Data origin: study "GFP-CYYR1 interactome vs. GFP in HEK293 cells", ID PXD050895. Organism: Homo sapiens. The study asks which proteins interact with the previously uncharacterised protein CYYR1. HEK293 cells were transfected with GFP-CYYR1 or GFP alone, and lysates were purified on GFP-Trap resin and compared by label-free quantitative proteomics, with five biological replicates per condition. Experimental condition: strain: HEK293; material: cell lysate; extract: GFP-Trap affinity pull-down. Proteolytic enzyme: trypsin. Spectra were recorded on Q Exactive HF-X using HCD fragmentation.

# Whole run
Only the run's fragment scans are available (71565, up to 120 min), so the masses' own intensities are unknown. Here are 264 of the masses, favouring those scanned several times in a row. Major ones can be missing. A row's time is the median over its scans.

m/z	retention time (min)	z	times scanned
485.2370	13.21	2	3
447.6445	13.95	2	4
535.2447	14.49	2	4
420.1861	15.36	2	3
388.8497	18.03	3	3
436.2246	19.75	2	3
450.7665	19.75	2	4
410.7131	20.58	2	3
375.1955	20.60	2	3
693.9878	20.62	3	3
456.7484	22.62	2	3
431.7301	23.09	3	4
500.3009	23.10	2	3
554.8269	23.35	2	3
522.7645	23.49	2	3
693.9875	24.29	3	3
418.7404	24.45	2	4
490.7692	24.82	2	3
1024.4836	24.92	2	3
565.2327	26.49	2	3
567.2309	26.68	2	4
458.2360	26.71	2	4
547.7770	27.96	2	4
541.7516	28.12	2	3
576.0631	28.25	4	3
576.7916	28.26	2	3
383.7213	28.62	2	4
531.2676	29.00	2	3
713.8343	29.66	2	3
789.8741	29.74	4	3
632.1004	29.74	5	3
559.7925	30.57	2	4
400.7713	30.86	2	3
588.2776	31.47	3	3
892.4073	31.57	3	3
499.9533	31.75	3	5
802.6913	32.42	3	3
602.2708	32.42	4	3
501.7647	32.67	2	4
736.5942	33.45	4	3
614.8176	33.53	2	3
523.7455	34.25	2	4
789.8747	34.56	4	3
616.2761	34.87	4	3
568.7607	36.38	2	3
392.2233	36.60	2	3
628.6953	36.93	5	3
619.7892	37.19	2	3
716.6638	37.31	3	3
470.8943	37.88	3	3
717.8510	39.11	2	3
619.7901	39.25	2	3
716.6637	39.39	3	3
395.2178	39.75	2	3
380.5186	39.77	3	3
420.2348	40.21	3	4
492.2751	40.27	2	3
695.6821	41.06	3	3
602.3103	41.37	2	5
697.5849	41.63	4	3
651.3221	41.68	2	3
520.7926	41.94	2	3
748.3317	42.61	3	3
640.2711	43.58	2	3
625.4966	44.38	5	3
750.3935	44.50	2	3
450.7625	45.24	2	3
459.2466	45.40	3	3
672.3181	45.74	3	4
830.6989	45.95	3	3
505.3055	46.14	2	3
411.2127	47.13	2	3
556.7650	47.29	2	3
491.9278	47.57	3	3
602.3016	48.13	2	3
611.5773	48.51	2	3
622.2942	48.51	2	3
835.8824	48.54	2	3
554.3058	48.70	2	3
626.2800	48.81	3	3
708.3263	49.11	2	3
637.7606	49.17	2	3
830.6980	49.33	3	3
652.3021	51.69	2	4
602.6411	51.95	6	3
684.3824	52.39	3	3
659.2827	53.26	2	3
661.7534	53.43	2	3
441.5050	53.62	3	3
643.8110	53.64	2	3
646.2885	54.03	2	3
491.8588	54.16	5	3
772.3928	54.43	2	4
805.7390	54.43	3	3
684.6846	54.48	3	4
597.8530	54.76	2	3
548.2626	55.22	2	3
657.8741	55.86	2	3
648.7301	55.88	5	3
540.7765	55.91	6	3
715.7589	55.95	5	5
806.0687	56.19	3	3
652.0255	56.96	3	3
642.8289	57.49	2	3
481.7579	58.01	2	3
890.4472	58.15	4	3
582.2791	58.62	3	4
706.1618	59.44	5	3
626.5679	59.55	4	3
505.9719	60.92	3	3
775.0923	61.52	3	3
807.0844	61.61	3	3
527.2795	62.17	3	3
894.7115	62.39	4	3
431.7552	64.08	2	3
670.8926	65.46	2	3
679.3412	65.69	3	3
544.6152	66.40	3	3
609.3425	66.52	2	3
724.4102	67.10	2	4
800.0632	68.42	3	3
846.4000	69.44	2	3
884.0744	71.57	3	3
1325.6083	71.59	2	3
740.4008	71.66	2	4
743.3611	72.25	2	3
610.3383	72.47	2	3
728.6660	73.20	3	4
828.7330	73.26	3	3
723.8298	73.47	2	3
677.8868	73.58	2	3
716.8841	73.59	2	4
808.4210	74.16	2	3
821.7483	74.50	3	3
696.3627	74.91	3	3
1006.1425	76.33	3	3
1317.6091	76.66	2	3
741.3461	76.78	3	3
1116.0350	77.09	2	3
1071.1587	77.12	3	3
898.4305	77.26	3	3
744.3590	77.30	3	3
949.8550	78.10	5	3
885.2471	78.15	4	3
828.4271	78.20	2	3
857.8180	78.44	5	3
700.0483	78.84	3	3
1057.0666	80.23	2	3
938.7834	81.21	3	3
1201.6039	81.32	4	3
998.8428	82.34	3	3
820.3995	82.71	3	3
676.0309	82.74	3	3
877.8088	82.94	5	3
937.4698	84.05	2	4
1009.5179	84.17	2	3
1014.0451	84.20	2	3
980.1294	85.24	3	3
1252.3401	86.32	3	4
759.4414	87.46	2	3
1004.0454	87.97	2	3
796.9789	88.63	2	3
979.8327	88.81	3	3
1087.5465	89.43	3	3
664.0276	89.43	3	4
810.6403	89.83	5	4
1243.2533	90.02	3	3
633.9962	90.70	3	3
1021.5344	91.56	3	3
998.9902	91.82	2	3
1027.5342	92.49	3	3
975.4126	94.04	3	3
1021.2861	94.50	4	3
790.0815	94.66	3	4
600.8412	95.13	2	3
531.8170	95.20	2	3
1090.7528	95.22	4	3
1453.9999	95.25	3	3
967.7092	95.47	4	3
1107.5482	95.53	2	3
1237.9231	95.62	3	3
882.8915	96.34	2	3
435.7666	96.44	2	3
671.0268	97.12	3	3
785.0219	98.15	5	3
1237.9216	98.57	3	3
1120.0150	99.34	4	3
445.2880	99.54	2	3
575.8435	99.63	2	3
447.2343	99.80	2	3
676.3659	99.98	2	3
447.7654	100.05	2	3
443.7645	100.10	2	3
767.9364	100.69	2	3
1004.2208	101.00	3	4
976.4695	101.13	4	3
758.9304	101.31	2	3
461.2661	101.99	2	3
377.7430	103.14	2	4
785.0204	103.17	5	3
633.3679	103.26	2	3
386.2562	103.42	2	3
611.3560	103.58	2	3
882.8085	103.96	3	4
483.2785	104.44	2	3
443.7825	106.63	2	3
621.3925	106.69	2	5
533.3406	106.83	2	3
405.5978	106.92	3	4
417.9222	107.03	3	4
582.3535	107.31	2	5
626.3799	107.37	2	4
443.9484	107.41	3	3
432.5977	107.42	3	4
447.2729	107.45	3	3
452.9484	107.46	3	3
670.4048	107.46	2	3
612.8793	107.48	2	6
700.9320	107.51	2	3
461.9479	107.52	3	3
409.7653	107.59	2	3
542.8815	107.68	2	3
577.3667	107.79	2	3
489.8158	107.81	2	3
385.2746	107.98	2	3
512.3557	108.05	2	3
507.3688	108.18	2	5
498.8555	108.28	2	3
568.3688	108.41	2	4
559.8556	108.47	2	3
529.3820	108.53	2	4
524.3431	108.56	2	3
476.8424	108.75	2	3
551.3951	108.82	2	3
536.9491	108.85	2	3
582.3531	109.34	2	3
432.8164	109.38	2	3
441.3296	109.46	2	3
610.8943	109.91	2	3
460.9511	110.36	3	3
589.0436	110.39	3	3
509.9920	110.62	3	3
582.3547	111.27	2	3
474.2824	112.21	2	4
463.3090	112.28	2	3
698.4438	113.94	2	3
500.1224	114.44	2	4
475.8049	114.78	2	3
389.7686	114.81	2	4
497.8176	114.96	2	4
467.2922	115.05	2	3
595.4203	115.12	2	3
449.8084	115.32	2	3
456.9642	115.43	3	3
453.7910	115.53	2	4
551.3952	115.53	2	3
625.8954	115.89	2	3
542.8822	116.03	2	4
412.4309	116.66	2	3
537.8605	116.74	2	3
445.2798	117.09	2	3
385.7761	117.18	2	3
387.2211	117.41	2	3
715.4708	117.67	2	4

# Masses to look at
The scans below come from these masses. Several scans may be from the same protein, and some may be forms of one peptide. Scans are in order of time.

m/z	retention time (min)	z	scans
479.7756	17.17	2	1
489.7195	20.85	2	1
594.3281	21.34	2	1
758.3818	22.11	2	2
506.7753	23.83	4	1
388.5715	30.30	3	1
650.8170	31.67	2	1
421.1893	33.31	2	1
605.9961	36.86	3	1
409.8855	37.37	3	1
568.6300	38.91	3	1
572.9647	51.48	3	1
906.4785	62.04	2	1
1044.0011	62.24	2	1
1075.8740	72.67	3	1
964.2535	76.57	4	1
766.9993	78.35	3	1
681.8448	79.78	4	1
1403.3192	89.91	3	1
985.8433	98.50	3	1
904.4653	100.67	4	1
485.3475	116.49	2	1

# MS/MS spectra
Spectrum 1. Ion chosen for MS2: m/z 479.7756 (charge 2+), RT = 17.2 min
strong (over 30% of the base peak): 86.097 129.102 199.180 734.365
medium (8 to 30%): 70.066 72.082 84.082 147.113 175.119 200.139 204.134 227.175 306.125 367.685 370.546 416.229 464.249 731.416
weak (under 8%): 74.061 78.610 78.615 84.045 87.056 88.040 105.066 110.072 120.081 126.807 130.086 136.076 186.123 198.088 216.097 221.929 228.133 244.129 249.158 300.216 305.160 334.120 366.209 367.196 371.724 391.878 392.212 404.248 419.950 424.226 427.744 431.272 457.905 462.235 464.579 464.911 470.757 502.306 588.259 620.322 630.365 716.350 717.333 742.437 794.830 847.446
Fragment annotation: {"imm. T": 74.06, "imm. Q-NH3": 84.05, "imm. K-NH3": 84.08, "imm. L/I": 86.10, "a1": 87.06, "y1": 175.12, "a2": 200.14, "b2": 228.13, "y7 2+": 366.21, "y4": 431.27, "y5": 502.31, "y6": 630.37, "y7": 731.42}
Match: NLTQAAGKR (0.75)
Protein: 2-(3-amino-3-carboxypropyl)histidine synthase subunit 2 (DPH2, Q9BQC3), if the peptide is right
Probable second peptide in the scan: LINTDKEK (2+, m/z 480.77): y1 147.11, b2 227.18, y3 404.25, y5 620.32, y6 734.37, y7 847.45

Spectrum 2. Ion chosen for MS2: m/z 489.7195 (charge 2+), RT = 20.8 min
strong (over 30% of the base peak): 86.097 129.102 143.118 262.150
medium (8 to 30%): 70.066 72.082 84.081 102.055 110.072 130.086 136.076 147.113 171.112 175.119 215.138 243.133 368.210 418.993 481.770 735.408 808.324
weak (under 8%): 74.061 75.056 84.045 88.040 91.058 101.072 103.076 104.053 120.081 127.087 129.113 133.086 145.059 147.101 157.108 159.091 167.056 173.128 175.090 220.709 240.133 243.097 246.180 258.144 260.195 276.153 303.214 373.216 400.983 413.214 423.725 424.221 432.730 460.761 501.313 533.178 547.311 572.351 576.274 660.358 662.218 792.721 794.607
Fragment annotation: {"imm. E-H2O": 84.05, "imm. K-NH3": 84.08, "imm. L/I": 86.10, "imm. E": 102.06, "imm. H": 110.07, "y1-H2O": 129.10, "y1-NH3": 130.09, "imm. Y": 136.08, "a2": 143.12, "y1": 147.11, "b2": 171.11, "y2-H2O": 258.14, "y2": 276.15, "y3": 413.21, "int(CEYH)": 533.18, "y4": 576.27, "y6": 808.32}
Match: GICEYHEK (0.99)
Protein: Protein SGT1 homolog (SUGT1, Q9Y2Z0)

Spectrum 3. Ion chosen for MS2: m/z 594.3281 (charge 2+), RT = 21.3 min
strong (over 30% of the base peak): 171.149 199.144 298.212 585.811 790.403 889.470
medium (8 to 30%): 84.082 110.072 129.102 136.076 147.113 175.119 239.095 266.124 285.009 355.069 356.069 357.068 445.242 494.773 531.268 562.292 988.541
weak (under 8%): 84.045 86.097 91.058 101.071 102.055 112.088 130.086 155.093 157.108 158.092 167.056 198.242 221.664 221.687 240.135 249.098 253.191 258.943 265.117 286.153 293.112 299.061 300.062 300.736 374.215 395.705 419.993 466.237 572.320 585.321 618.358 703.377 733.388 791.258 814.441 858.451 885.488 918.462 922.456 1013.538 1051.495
Fragment annotation: {"imm. E-H2O": 84.05, "imm. L/I": 86.10, "imm. Q": 101.07, "imm. E": 102.06, "imm. R-NH3": 112.09, "y1-H2O": 157.11, "y1-NH3": 158.09, "y1": 175.12, "y2-NH3": 286.15, "y3": 374.22, "parent-H2O 2+": 585.32, "parent-NH3 2+": 585.81, "b8": 814.44, "y9": 918.46, "b10": 1013.54}
Match: RLGVASTEAQR (0.90)
Protein: SPRY domain-containing protein 4 (SPRYD4, Q8WW59)

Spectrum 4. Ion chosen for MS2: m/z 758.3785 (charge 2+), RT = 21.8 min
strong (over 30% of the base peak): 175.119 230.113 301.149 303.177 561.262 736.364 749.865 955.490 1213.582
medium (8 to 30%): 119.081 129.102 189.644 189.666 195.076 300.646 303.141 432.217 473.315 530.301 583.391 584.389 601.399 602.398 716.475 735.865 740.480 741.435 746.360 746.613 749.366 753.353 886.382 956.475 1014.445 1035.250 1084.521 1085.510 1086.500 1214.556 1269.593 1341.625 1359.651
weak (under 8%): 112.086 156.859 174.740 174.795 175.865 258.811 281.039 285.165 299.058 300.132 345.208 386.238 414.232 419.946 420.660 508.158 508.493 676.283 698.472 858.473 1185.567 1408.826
Fragment annotation: {"imm. R-NH3": 112.09, "y1": 175.12, "b2": 230.11, "y2-H2O": 285.17, "b3": 301.15, "y2": 303.18, "a4": 386.24, "b4": 414.23, "y3": 432.22, "y4": 561.26, "y5": 676.28, "parent-H2O 2+": 749.37, "parent-NH3 2+": 749.87, "y7-NH3": 886.38, "b9": 955.49, "y8-NH3": 1014.45, "b10": 1084.52, "y9-NH3": 1085.51, "b11": 1213.58, "y11-NH3": 1269.59, "b12": 1341.63}
Match: TQALAQARDEEQR (0.99)
Protein: E3 ubiquitin-protein ligase TRIM65 (TRIM65, Q6PJ69)

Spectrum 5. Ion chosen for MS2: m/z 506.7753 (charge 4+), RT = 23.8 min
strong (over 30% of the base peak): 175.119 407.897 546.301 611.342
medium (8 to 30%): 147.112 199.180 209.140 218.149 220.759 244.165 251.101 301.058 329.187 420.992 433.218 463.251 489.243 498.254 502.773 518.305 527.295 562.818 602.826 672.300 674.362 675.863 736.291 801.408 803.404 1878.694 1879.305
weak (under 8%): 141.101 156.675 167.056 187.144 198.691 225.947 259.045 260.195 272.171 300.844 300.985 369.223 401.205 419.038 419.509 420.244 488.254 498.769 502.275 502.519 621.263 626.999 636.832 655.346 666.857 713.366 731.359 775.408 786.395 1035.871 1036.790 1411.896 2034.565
Fragment annotation: {"y1": 175.12, "y11 3+": 407.90, "b3": 433.22, "y8 2+": 463.25, "parent-H2O 4+": 502.28, "parent-NH3 4+": 502.52, "parent-NH3 4+ isotope": 502.77, "a4": 518.31, "y9 2+": 527.30, "b4": 546.30, "y10 2+": 562.82, "y11-NH3 2+": 602.83, "y11 2+": 611.34, "y6": 655.35, "y12-H2O 2+": 666.86, "b5": 674.36, "y12 2+": 675.86, "a6": 775.41, "b6": 803.40}
Match: REFIQEPAKNRPGPQTR (0.99)
Protein: Protein arginine N-methyltransferase 5 (PRMT5, O14744)

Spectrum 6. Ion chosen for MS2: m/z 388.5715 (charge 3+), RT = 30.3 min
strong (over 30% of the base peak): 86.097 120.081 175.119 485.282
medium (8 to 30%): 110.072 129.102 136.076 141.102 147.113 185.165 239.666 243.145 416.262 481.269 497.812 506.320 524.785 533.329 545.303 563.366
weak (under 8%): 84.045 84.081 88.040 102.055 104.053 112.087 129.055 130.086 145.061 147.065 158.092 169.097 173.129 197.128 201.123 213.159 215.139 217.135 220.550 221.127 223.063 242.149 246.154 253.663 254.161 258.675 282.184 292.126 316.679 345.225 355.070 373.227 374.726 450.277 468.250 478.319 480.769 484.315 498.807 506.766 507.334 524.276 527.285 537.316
Fragment annotation: {"imm. E-H2O": 84.05, "imm. L/I": 86.10, "imm. E": 102.06, "imm. H": 110.07, "imm. R-NH3": 112.09, "y1-NH3": 158.09, "y1": 175.12, "int(AVA)": 242.15, "y2": 246.15, "b4 2+": 253.66, "y3": 345.23, "b6 2+": 374.73, "y4": 416.26, "b4": 506.32, "y5": 545.30}
Match: LRVHLEAVAR (0.99)
Protein: E3 ubiquitin-protein ligase TRIM65 (TRIM65, Q6PJ69)

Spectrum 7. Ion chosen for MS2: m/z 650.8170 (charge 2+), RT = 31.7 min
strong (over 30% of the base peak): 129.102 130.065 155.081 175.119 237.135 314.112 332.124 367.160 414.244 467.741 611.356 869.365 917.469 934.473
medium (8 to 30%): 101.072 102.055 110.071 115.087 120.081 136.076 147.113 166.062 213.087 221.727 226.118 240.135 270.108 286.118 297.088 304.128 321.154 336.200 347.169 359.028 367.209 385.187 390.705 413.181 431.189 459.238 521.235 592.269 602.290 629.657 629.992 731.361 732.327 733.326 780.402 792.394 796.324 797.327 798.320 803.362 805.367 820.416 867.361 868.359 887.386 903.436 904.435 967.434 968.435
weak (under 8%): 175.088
Fragment annotation: {"b2": 155.08, "y1": 175.12, "int(PAA)": 240.14, "int(GPD)": 270.11, "b4": 367.16, "y8 2+": 390.71, "y4": 414.24, "y10 2+": 467.74, "b6": 521.24, "y13 2+": 602.29, "y8": 780.40, "b10-H2O": 869.37, "b10": 887.39, "y10": 934.47}
Match: PGPDPGPGPDPAAR (0.75)
Protein: E3 ubiquitin-protein ligase TRIM65 (TRIM65, Q6PJ69), if the peptide is right

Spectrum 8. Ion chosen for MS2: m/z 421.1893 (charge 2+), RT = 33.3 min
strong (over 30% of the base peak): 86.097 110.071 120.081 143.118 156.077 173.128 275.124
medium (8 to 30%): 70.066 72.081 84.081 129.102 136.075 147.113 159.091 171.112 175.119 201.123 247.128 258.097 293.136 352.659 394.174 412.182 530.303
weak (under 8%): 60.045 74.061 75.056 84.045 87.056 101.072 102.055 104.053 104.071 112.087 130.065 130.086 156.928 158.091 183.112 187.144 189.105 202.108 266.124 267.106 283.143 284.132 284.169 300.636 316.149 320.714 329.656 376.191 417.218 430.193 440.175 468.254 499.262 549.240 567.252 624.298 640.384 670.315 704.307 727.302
Fragment annotation: {"a1": 60.05, "imm. L/I": 86.10, "imm. M": 104.05, "imm. R-NH3": 112.09, "y1-NH3": 158.09, "a2": 173.13, "y1": 175.12, "b2-H2O": 183.11, "b2": 201.12, "parent-H2O 2+": 412.18, "b4": 417.22}
Match: SILCCM(+15.99)R (0.85)
Protein: Adenosine deaminase (ADA, P00813)

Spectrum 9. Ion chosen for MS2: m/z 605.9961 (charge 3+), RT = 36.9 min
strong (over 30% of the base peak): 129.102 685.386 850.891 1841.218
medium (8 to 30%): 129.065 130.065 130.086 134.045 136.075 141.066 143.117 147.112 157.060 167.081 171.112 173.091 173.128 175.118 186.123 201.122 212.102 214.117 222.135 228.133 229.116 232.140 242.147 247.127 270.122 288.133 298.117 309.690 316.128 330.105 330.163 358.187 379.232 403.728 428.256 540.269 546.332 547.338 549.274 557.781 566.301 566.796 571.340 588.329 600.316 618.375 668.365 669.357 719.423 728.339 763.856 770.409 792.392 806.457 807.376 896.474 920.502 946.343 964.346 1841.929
Fragment annotation: {"y1-H2O": 129.10, "y1-NH3": 130.09, "y1": 147.11, "y5 2+": 309.69, "int(SLE)": 330.16, "y7 2+": 403.73, "b10-H2O 2+": 540.27, "y4": 547.34, "b10 2+": 549.27, "y10-NH3 2+": 557.78, "y10 2+": 566.30, "b5": 571.34, "parent-NH3 3+": 600.32, "y5": 618.38, "b6-NH3": 668.37, "b6": 685.39, "y6": 719.42, "y7": 806.46, "b8": 896.47, "y8": 920.50}
Match: KSLELNPNNSTAMLRK (0.99)
Protein: Protein SGT1 homolog (SUGT1, Q9Y2Z0)

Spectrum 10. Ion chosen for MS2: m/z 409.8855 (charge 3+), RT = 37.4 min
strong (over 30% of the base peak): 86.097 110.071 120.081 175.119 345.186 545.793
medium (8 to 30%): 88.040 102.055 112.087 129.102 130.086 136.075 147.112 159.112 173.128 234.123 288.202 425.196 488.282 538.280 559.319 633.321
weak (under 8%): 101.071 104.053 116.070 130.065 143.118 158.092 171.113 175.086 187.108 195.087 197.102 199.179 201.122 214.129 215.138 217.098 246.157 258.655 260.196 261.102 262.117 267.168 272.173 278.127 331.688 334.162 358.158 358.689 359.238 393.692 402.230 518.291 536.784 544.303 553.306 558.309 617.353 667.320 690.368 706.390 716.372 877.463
Fragment annotation: {"imm. L/I": 86.10, "imm. E": 102.06, "imm. H": 110.07, "imm. R-NH3": 112.09, "imm. F": 120.08, "y1-NH3": 158.09, "y1": 175.12, "b2": 195.09, "int(GR)": 214.13, "y2-NH3": 261.10, "y2": 278.13, "y5 2+": 334.16, "b7 2+": 402.23, "y3": 425.20, "y9-H2O 2+": 536.78, "y4": 538.28, "b5-NH3": 544.30, "y9 2+": 545.79, "y5": 667.32, "b6": 690.37, "y7": 877.46}
Match: HGRPLELFCR (0.99)
Protein: E3 ubiquitin-protein ligase TRIM65 (TRIM65, Q6PJ69)

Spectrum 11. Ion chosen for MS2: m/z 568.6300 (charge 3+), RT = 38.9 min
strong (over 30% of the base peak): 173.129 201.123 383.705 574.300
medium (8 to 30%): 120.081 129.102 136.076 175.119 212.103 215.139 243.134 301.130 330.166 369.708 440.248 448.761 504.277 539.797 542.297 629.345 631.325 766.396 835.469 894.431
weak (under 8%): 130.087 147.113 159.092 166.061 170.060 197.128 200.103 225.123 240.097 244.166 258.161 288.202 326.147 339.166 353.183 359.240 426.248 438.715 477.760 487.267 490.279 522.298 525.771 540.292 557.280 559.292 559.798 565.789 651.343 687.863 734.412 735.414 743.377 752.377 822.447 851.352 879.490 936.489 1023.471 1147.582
Fragment annotation: {"y1-H2O": 129.10, "y1-NH3": 130.09, "y1": 147.11, "a2": 173.13, "b2": 201.12, "int(NPN)": 326.15, "b3": 330.17, "y9 2+": 525.77, "y10-CH4SO 2+": 542.30, "y10-NH3 2+": 565.79, "y10 2+": 574.30, "y11 2+": 631.33, "y12 2+": 687.86, "y6": 735.41, "y13-H2O 2+": 743.38, "y13 2+": 752.38, "y7": 822.45, "y8": 936.49, "y10": 1147.58}
Match: SLELNPNNSTAM(+15.99)LRK (0.99)
Protein: Protein SGT1 homolog (SUGT1, Q9Y2Z0)

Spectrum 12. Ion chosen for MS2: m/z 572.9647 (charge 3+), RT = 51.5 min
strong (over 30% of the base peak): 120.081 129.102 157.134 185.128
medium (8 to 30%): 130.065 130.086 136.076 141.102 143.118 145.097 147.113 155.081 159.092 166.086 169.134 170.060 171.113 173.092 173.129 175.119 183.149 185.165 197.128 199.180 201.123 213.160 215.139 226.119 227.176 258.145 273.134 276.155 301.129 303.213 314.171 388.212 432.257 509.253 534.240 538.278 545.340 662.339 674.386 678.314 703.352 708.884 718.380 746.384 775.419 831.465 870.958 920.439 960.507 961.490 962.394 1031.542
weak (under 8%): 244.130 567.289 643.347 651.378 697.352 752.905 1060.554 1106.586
Fragment annotation: {"y1-H2O": 129.10, "y1-NH3": 130.09, "y1": 147.11, "imm. W": 159.09, "y2-H2O": 258.15, "a2": 273.13, "y2": 276.16, "b2": 301.13, "y6 2+": 388.21, "y4": 534.24, "parent-NH3 3+": 567.29, "y5": 662.34, "y12 2+": 708.88, "y6": 775.42, "y8": 961.49, "y9": 1060.55}
Match: NWDKLVGEIKEEEK (0.99)
Protein: Protein SGT1 homolog (SUGT1, Q9Y2Z0)
Probable second peptide in the scan: KPPVKPPTEPIGFDLEIEKR (4+, m/z 573.33): y1 175.12, y2 303.21, y3 432.26, y4 545.34, y5 674.39, y9 1106.59

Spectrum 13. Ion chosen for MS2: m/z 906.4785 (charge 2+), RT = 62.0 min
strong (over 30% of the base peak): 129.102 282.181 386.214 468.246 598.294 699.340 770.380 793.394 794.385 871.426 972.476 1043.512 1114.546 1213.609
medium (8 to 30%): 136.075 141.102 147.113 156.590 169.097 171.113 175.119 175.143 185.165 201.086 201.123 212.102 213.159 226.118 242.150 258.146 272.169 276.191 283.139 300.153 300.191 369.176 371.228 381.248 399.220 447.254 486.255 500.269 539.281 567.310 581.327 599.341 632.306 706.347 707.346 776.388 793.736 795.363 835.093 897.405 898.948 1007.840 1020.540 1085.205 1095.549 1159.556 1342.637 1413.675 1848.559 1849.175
Fragment annotation: {"int(VA)": 171.11, "y1": 175.12, "a2": 185.17, "int(AE)": 201.09, "int(LS)": 201.12, "int(GGP)": 212.10, "b2": 213.16, "int(VAA)": 242.15, "int(SVA)": 258.15, "y2": 272.17, "b3-H2O": 282.18, "int(VAE)": 300.15, "b3": 300.19, "int(LSVA)": 371.23, "b4-H2O": 381.25, "y4": 386.21, "int(VAEV)": 399.22, "b6-H2O": 581.33, "y6": 598.29, "b6": 599.34, "y7": 699.34, "y15 2+": 707.35, "y8": 770.38, "y9": 871.43, "y10": 972.48, "y11": 1043.51, "y12": 1114.55, "y13": 1213.61, "y14": 1342.64, "y15": 1413.68}
Match: VLSVAEVAATTATPDGGPR (0.99)
Protein: N-alpha-acetyltransferase 30 (NAA30, Q147X3)

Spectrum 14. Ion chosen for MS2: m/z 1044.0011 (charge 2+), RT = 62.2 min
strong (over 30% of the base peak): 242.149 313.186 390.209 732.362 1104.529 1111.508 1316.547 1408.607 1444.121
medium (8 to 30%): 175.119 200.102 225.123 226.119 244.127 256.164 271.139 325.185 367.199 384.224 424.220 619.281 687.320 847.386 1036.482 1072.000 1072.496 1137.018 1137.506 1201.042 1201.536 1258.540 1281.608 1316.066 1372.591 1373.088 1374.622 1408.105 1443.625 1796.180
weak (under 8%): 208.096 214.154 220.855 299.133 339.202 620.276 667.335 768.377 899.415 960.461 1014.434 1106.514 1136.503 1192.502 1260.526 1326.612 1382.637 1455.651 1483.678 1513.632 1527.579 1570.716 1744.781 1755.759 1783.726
Fragment annotation: {"b3-H2O": 226.12, "b3": 244.13, "b4-H2O": 325.19, "y3": 424.22, "y6": 667.34, "b8-H2O": 687.32, "y7": 768.38, "y8": 899.42, "y9": 1014.43, "y10": 1111.51, "y12": 1281.61, "y13": 1382.64, "y14": 1483.68, "y15": 1570.72, "y17": 1744.78}
Match: GVSVSSSTTGLPDMTGSVYNK (0.90)
Protein: Ubiquitin-associated protein 2 (UBAP2, Q5T6F2)

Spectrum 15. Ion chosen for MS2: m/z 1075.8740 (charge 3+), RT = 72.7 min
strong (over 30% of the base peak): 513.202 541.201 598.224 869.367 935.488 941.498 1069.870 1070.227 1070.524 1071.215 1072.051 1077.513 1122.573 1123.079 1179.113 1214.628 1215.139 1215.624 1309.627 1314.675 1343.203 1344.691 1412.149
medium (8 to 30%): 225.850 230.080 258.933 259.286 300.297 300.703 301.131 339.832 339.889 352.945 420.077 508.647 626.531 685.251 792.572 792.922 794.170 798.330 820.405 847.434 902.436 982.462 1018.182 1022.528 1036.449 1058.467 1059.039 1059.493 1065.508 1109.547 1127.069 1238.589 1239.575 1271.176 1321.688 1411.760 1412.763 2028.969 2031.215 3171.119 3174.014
Fragment annotation: {"a5": 513.20, "b5": 541.20, "b6": 598.22, "b7": 685.25, "b8": 798.33, "b9": 869.37, "b17 2+": 902.44, "y9": 935.49, "b10": 982.46, "y10": 1022.53, "b20 2+": 1059.04, "parent-H2O 3+": 1069.87, "y20 2+": 1072.05, "y11": 1109.55, "y21 2+": 1122.57, "y21 2+ isotope": 1123.08, "y22 2+": 1179.11, "y23 2+": 1214.63, "y23 2+ isotope": 1215.14, "y12": 1238.59, "y24 2+": 1271.18, "y13": 1309.63, "y25 2+": 1314.68, "y26 2+": 1343.20}
Match: SSNDHGSLALTPRPQLELAESSPAASFLSSR (0.90)
Protein: 2-(3-amino-3-carboxypropyl)histidine synthase subunit 2 (DPH2, Q9BQC3)

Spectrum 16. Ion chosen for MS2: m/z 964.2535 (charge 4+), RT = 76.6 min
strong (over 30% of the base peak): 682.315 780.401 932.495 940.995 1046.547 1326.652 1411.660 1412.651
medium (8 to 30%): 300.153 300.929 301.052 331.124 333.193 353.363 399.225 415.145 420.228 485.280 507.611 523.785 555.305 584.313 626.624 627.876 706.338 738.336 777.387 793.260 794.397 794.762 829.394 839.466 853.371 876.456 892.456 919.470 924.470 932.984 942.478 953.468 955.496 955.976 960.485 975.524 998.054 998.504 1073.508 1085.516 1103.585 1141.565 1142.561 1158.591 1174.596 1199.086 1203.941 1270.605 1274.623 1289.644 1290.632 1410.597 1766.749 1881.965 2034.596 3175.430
Fragment annotation: {"int(AID)": 300.15, "int(VAID)": 399.23, "b3": 420.23, "b9 2+": 523.79, "b6": 777.39, "y22 3+": 780.40, "b7": 876.46, "y18 2+": 941.00, "y28 3+": 960.49, "b8": 975.52, "y21-H2O 2+": 1103.59, "b22-H2O 2+": 1142.56}
Match: KYQQQTVVAIDLAGDETIPGSSLLPGHVQAYQEAVK (0.60)
Protein: Adenosine deaminase (ADA, P00813), if the peptide is right

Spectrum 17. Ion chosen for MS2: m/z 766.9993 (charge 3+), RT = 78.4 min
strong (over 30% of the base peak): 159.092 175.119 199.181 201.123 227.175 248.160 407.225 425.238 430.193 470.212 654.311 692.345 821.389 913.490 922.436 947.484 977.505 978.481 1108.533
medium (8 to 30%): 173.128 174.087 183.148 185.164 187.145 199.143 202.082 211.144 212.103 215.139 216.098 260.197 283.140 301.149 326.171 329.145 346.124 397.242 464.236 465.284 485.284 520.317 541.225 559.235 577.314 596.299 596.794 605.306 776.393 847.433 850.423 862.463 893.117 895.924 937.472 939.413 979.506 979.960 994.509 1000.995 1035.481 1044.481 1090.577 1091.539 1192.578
Fragment annotation: {"imm. W": 159.09, "a2": 174.09, "b2": 202.08, "y2": 248.16, "b3-H2O": 283.14, "b3": 301.15, "int(TED)": 346.12, "b4": 430.19, "y4": 464.24, "b5-H2O": 541.23, "b5": 559.24, "y5": 577.31, "y6": 692.35, "y7": 821.39, "y8": 922.44}
Match: NSVEEWTTEDWTEDLSETK (0.99)
Protein: Ubiquitin-associated protein 2 (UBAP2, Q5T6F2)

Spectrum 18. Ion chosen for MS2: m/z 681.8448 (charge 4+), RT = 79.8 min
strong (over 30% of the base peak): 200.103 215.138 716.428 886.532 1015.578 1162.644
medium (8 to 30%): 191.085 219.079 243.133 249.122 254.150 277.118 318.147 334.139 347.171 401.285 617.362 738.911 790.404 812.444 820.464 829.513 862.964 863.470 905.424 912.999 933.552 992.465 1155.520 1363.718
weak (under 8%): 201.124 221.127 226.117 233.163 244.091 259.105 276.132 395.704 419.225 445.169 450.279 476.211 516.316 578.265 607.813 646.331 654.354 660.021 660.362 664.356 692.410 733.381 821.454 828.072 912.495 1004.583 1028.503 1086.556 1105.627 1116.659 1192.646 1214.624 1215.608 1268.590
Fragment annotation: {"a2": 215.14, "b2": 243.13, "y7 2+": 395.70, "y10 2+": 578.27, "y6": 733.38, "y7": 790.40, "y22 3+": 828.07, "y8": 905.42, "y9": 992.47, "y10": 1155.52, "y11": 1268.59}
Match: LEGDAALNRLFQQIYSDGSDEVKR (0.90)
Protein: Protein SGT1 homolog (SUGT1, Q9Y2Z0)
Probable second peptide in the scan: M(+15.99)AVTFIGNSTAIQELFKR (3+, m/z 681.36): b2 219.08, b3 318.15, y3 450.28, y5 692.41, y6 820.46, y7 933.55, y8 1004.58, y9 1105.63, y12 1363.72

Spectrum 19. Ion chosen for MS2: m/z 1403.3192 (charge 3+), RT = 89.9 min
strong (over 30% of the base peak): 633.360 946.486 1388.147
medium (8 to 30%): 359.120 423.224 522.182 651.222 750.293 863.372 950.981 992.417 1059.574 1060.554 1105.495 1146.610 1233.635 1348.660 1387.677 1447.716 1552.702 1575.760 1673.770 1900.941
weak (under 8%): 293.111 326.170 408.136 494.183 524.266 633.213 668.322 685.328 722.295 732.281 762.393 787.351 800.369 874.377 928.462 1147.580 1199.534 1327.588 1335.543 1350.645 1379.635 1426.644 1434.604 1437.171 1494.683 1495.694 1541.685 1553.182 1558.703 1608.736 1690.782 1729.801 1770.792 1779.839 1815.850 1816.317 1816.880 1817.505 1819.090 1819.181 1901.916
Fragment annotation: {"int(YE)": 293.11, "int(PLD)": 326.17, "b4": 359.12, "int(DYE)": 408.14, "y3": 423.22, "a5": 494.18, "b5": 522.18, "b6-H2O": 633.21, "y5": 633.36, "b6": 651.22, "int(PLDQVD)": 668.32, "a7": 722.30, "b7-H2O": 732.28, "b7": 750.29, "y6": 762.39, "b8": 863.37, "y8-H2O": 928.46, "y8": 946.49, "y17 2+": 950.98, "b9": 992.42, "y9": 1059.57, "b10": 1105.50, "y10": 1146.61, "y11": 1233.64, "b12": 1335.54, "y12": 1348.66, "y38 3+": 1379.64, "y26 2+": 1387.68, "b13": 1434.60, "y13": 1447.72, "y14": 1575.76, "y15-NH3": 1673.77, "b16-H2O": 1770.79, "y17": 1900.94}
Match: AGDDYEVLELDDVPKENSSGSSPLDQVDSSLPSEPIFEK (0.99)
Protein: E3 ubiquitin-protein ligase Praja-2 (PJA2, O43164)

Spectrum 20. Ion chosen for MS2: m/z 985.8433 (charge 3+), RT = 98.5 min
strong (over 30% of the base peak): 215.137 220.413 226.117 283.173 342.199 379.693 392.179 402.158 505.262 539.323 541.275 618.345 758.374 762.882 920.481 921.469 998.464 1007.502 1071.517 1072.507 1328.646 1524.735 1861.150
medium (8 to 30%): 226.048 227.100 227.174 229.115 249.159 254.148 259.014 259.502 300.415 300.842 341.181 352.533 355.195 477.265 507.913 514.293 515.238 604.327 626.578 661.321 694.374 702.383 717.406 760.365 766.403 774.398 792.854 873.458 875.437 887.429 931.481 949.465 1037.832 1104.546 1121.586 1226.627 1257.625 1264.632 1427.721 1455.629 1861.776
Fragment annotation: {"a2": 249.16, "int(PVG)": 254.15, "int(PVGS)": 341.18, "int(LDL)": 342.20, "y6 2+": 379.69, "b3": 392.18, "a4": 477.27, "b4": 505.26, "y4": 514.29, "int(PAFPQ)": 541.28, "b5": 618.35, "y5": 661.32, "b6": 717.41, "y6": 758.37, "y14 2+": 762.88, "b8-H2O": 873.46, "y16 2+": 875.44, "y7": 887.43, "y8-CH4SO": 920.48, "y26 3+": 931.48, "y9-CH4SO": 1007.50, "y9": 1071.52, "y12": 1328.65, "y13": 1427.72, "y14": 1524.74}
Match: YLDLLVSSPAFPQPVGSLSPEPM(+15.99)PLER (0.99)
Protein: 2-(3-amino-3-carboxypropyl)histidine synthase subunit 2 (DPH2, Q9BQC3)

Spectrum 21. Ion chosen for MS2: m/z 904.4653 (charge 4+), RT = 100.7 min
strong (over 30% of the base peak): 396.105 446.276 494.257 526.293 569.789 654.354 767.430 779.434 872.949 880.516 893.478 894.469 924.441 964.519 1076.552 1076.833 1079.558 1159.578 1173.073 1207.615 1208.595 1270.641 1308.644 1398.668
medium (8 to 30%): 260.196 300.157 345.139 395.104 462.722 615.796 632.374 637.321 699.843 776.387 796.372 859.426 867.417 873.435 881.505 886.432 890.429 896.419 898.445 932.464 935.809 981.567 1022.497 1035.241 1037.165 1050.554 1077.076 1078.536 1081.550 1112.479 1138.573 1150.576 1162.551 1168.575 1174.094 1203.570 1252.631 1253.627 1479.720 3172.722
Fragment annotation: {"y2": 260.20, "int(TGAD)": 345.14, "y3": 446.28, "int(PPALD)": 494.26, "b6": 526.29, "y5": 632.37, "b7-NH3": 637.32, "b7": 654.35, "b8": 767.43, "y6": 779.43, "b9": 880.52, "y7": 893.48, "y8": 964.52, "b10": 981.57, "y9": 1079.56, "y10": 1150.58, "y23 2+": 1173.07, "y11": 1207.62, "b13-H2O": 1252.63, "b13-NH3": 1253.63, "b13": 1270.64, "y12": 1308.64}
Match: VGQAGLQLLTSSDPPALDSQSAGITGADANFSVWIK (0.90)
Protein: Protein SGT1 homolog (SUGT1, Q9Y2Z0)

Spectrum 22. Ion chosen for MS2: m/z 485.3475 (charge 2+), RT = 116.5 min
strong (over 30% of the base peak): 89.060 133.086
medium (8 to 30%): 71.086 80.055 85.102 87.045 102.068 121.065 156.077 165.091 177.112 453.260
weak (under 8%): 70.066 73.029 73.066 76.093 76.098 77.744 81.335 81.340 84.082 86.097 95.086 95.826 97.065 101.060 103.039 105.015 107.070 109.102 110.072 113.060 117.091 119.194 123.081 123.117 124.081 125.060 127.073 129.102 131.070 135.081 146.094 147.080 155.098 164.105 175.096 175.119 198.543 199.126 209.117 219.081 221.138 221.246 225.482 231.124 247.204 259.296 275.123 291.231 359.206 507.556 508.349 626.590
Fragment annotation: none made
Match: none found

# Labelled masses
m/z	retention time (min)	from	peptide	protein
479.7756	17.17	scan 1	NLTQAAGKR (uncertain)	DPH2, if the peptide is right
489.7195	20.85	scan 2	GICEYHEK	SUGT1
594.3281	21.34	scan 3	RLGVASTEAQR	SPRYD4
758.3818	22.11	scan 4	TQALAQARDEEQR	TRIM65
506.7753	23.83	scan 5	REFIQEPAKNRPGPQTR	PRMT5
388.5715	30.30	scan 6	LRVHLEAVAR	TRIM65
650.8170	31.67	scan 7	PGPDPGPGPDPAAR (uncertain)	TRIM65, if the peptide is right
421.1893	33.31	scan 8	SILCCM(+15.99)R	ADA
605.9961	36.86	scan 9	KSLELNPNNSTAMLRK	SUGT1
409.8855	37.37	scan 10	HGRPLELFCR	TRIM65
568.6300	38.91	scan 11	SLELNPNNSTAM(+15.99)LRK	SUGT1
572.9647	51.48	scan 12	NWDKLVGEIKEEEK	SUGT1
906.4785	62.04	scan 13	VLSVAEVAATTATPDGGPR	NAA30
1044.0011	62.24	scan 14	GVSVSSSTTGLPDMTGSVYNK	UBAP2
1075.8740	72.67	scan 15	SSNDHGSLALTPRPQLELAESSPAASFLSSR	DPH2
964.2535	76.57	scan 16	KYQQQTVVAIDLAGDETIPGSSLLPGHVQAYQEAVK (uncertain)	ADA, if the peptide is right
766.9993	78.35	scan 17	NSVEEWTTEDWTEDLSETK	UBAP2
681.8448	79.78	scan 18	LEGDAALNRLFQQIYSDGSDEVKR	SUGT1
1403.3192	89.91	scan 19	AGDDYEVLELDDVPKENSSGSSPLDQVDSSLPSEPIFEK	PJA2
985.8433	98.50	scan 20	YLDLLVSSPAFPQPVGSLSPEPM(+15.99)PLER	DPH2
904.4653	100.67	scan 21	VGQAGLQLLTSSDPPALDSQSAGITGADANFSVWIK	SUGT1
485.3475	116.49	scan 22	unlabelled	-

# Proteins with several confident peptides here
- Scans 2, 9, 11, 12, 18 and 21: 6 peptides of Protein SGT1 homolog (SUGT1, Q9Y2Z0). These scans cover residues 70-93, 117-152, 286-299 and 303-326 of its 365 residues.
- Scans 4, 6 and 10: 3 peptides of E3 ubiquitin-protein ligase TRIM65 (TRIM65, Q6PJ69). These scans cover residues 98-107 and 207-229 of its 517 residues. Scan 7 may belong here too.
- Scans 14 and 17: 2 peptides of Ubiquitin-associated protein 2 (UBAP2, Q5T6F2). These scans cover residues 253-271 and 1002-1022 of its 1119 residues.
- Scans 15 and 20: 2 peptides of 2-(3-amino-3-carboxypropyl)histidine synthase subunit 2 (DPH2, Q9BQC3). These scans cover residues 172-198 and 425-455 of its 489 residues. Scan 1 may belong here too.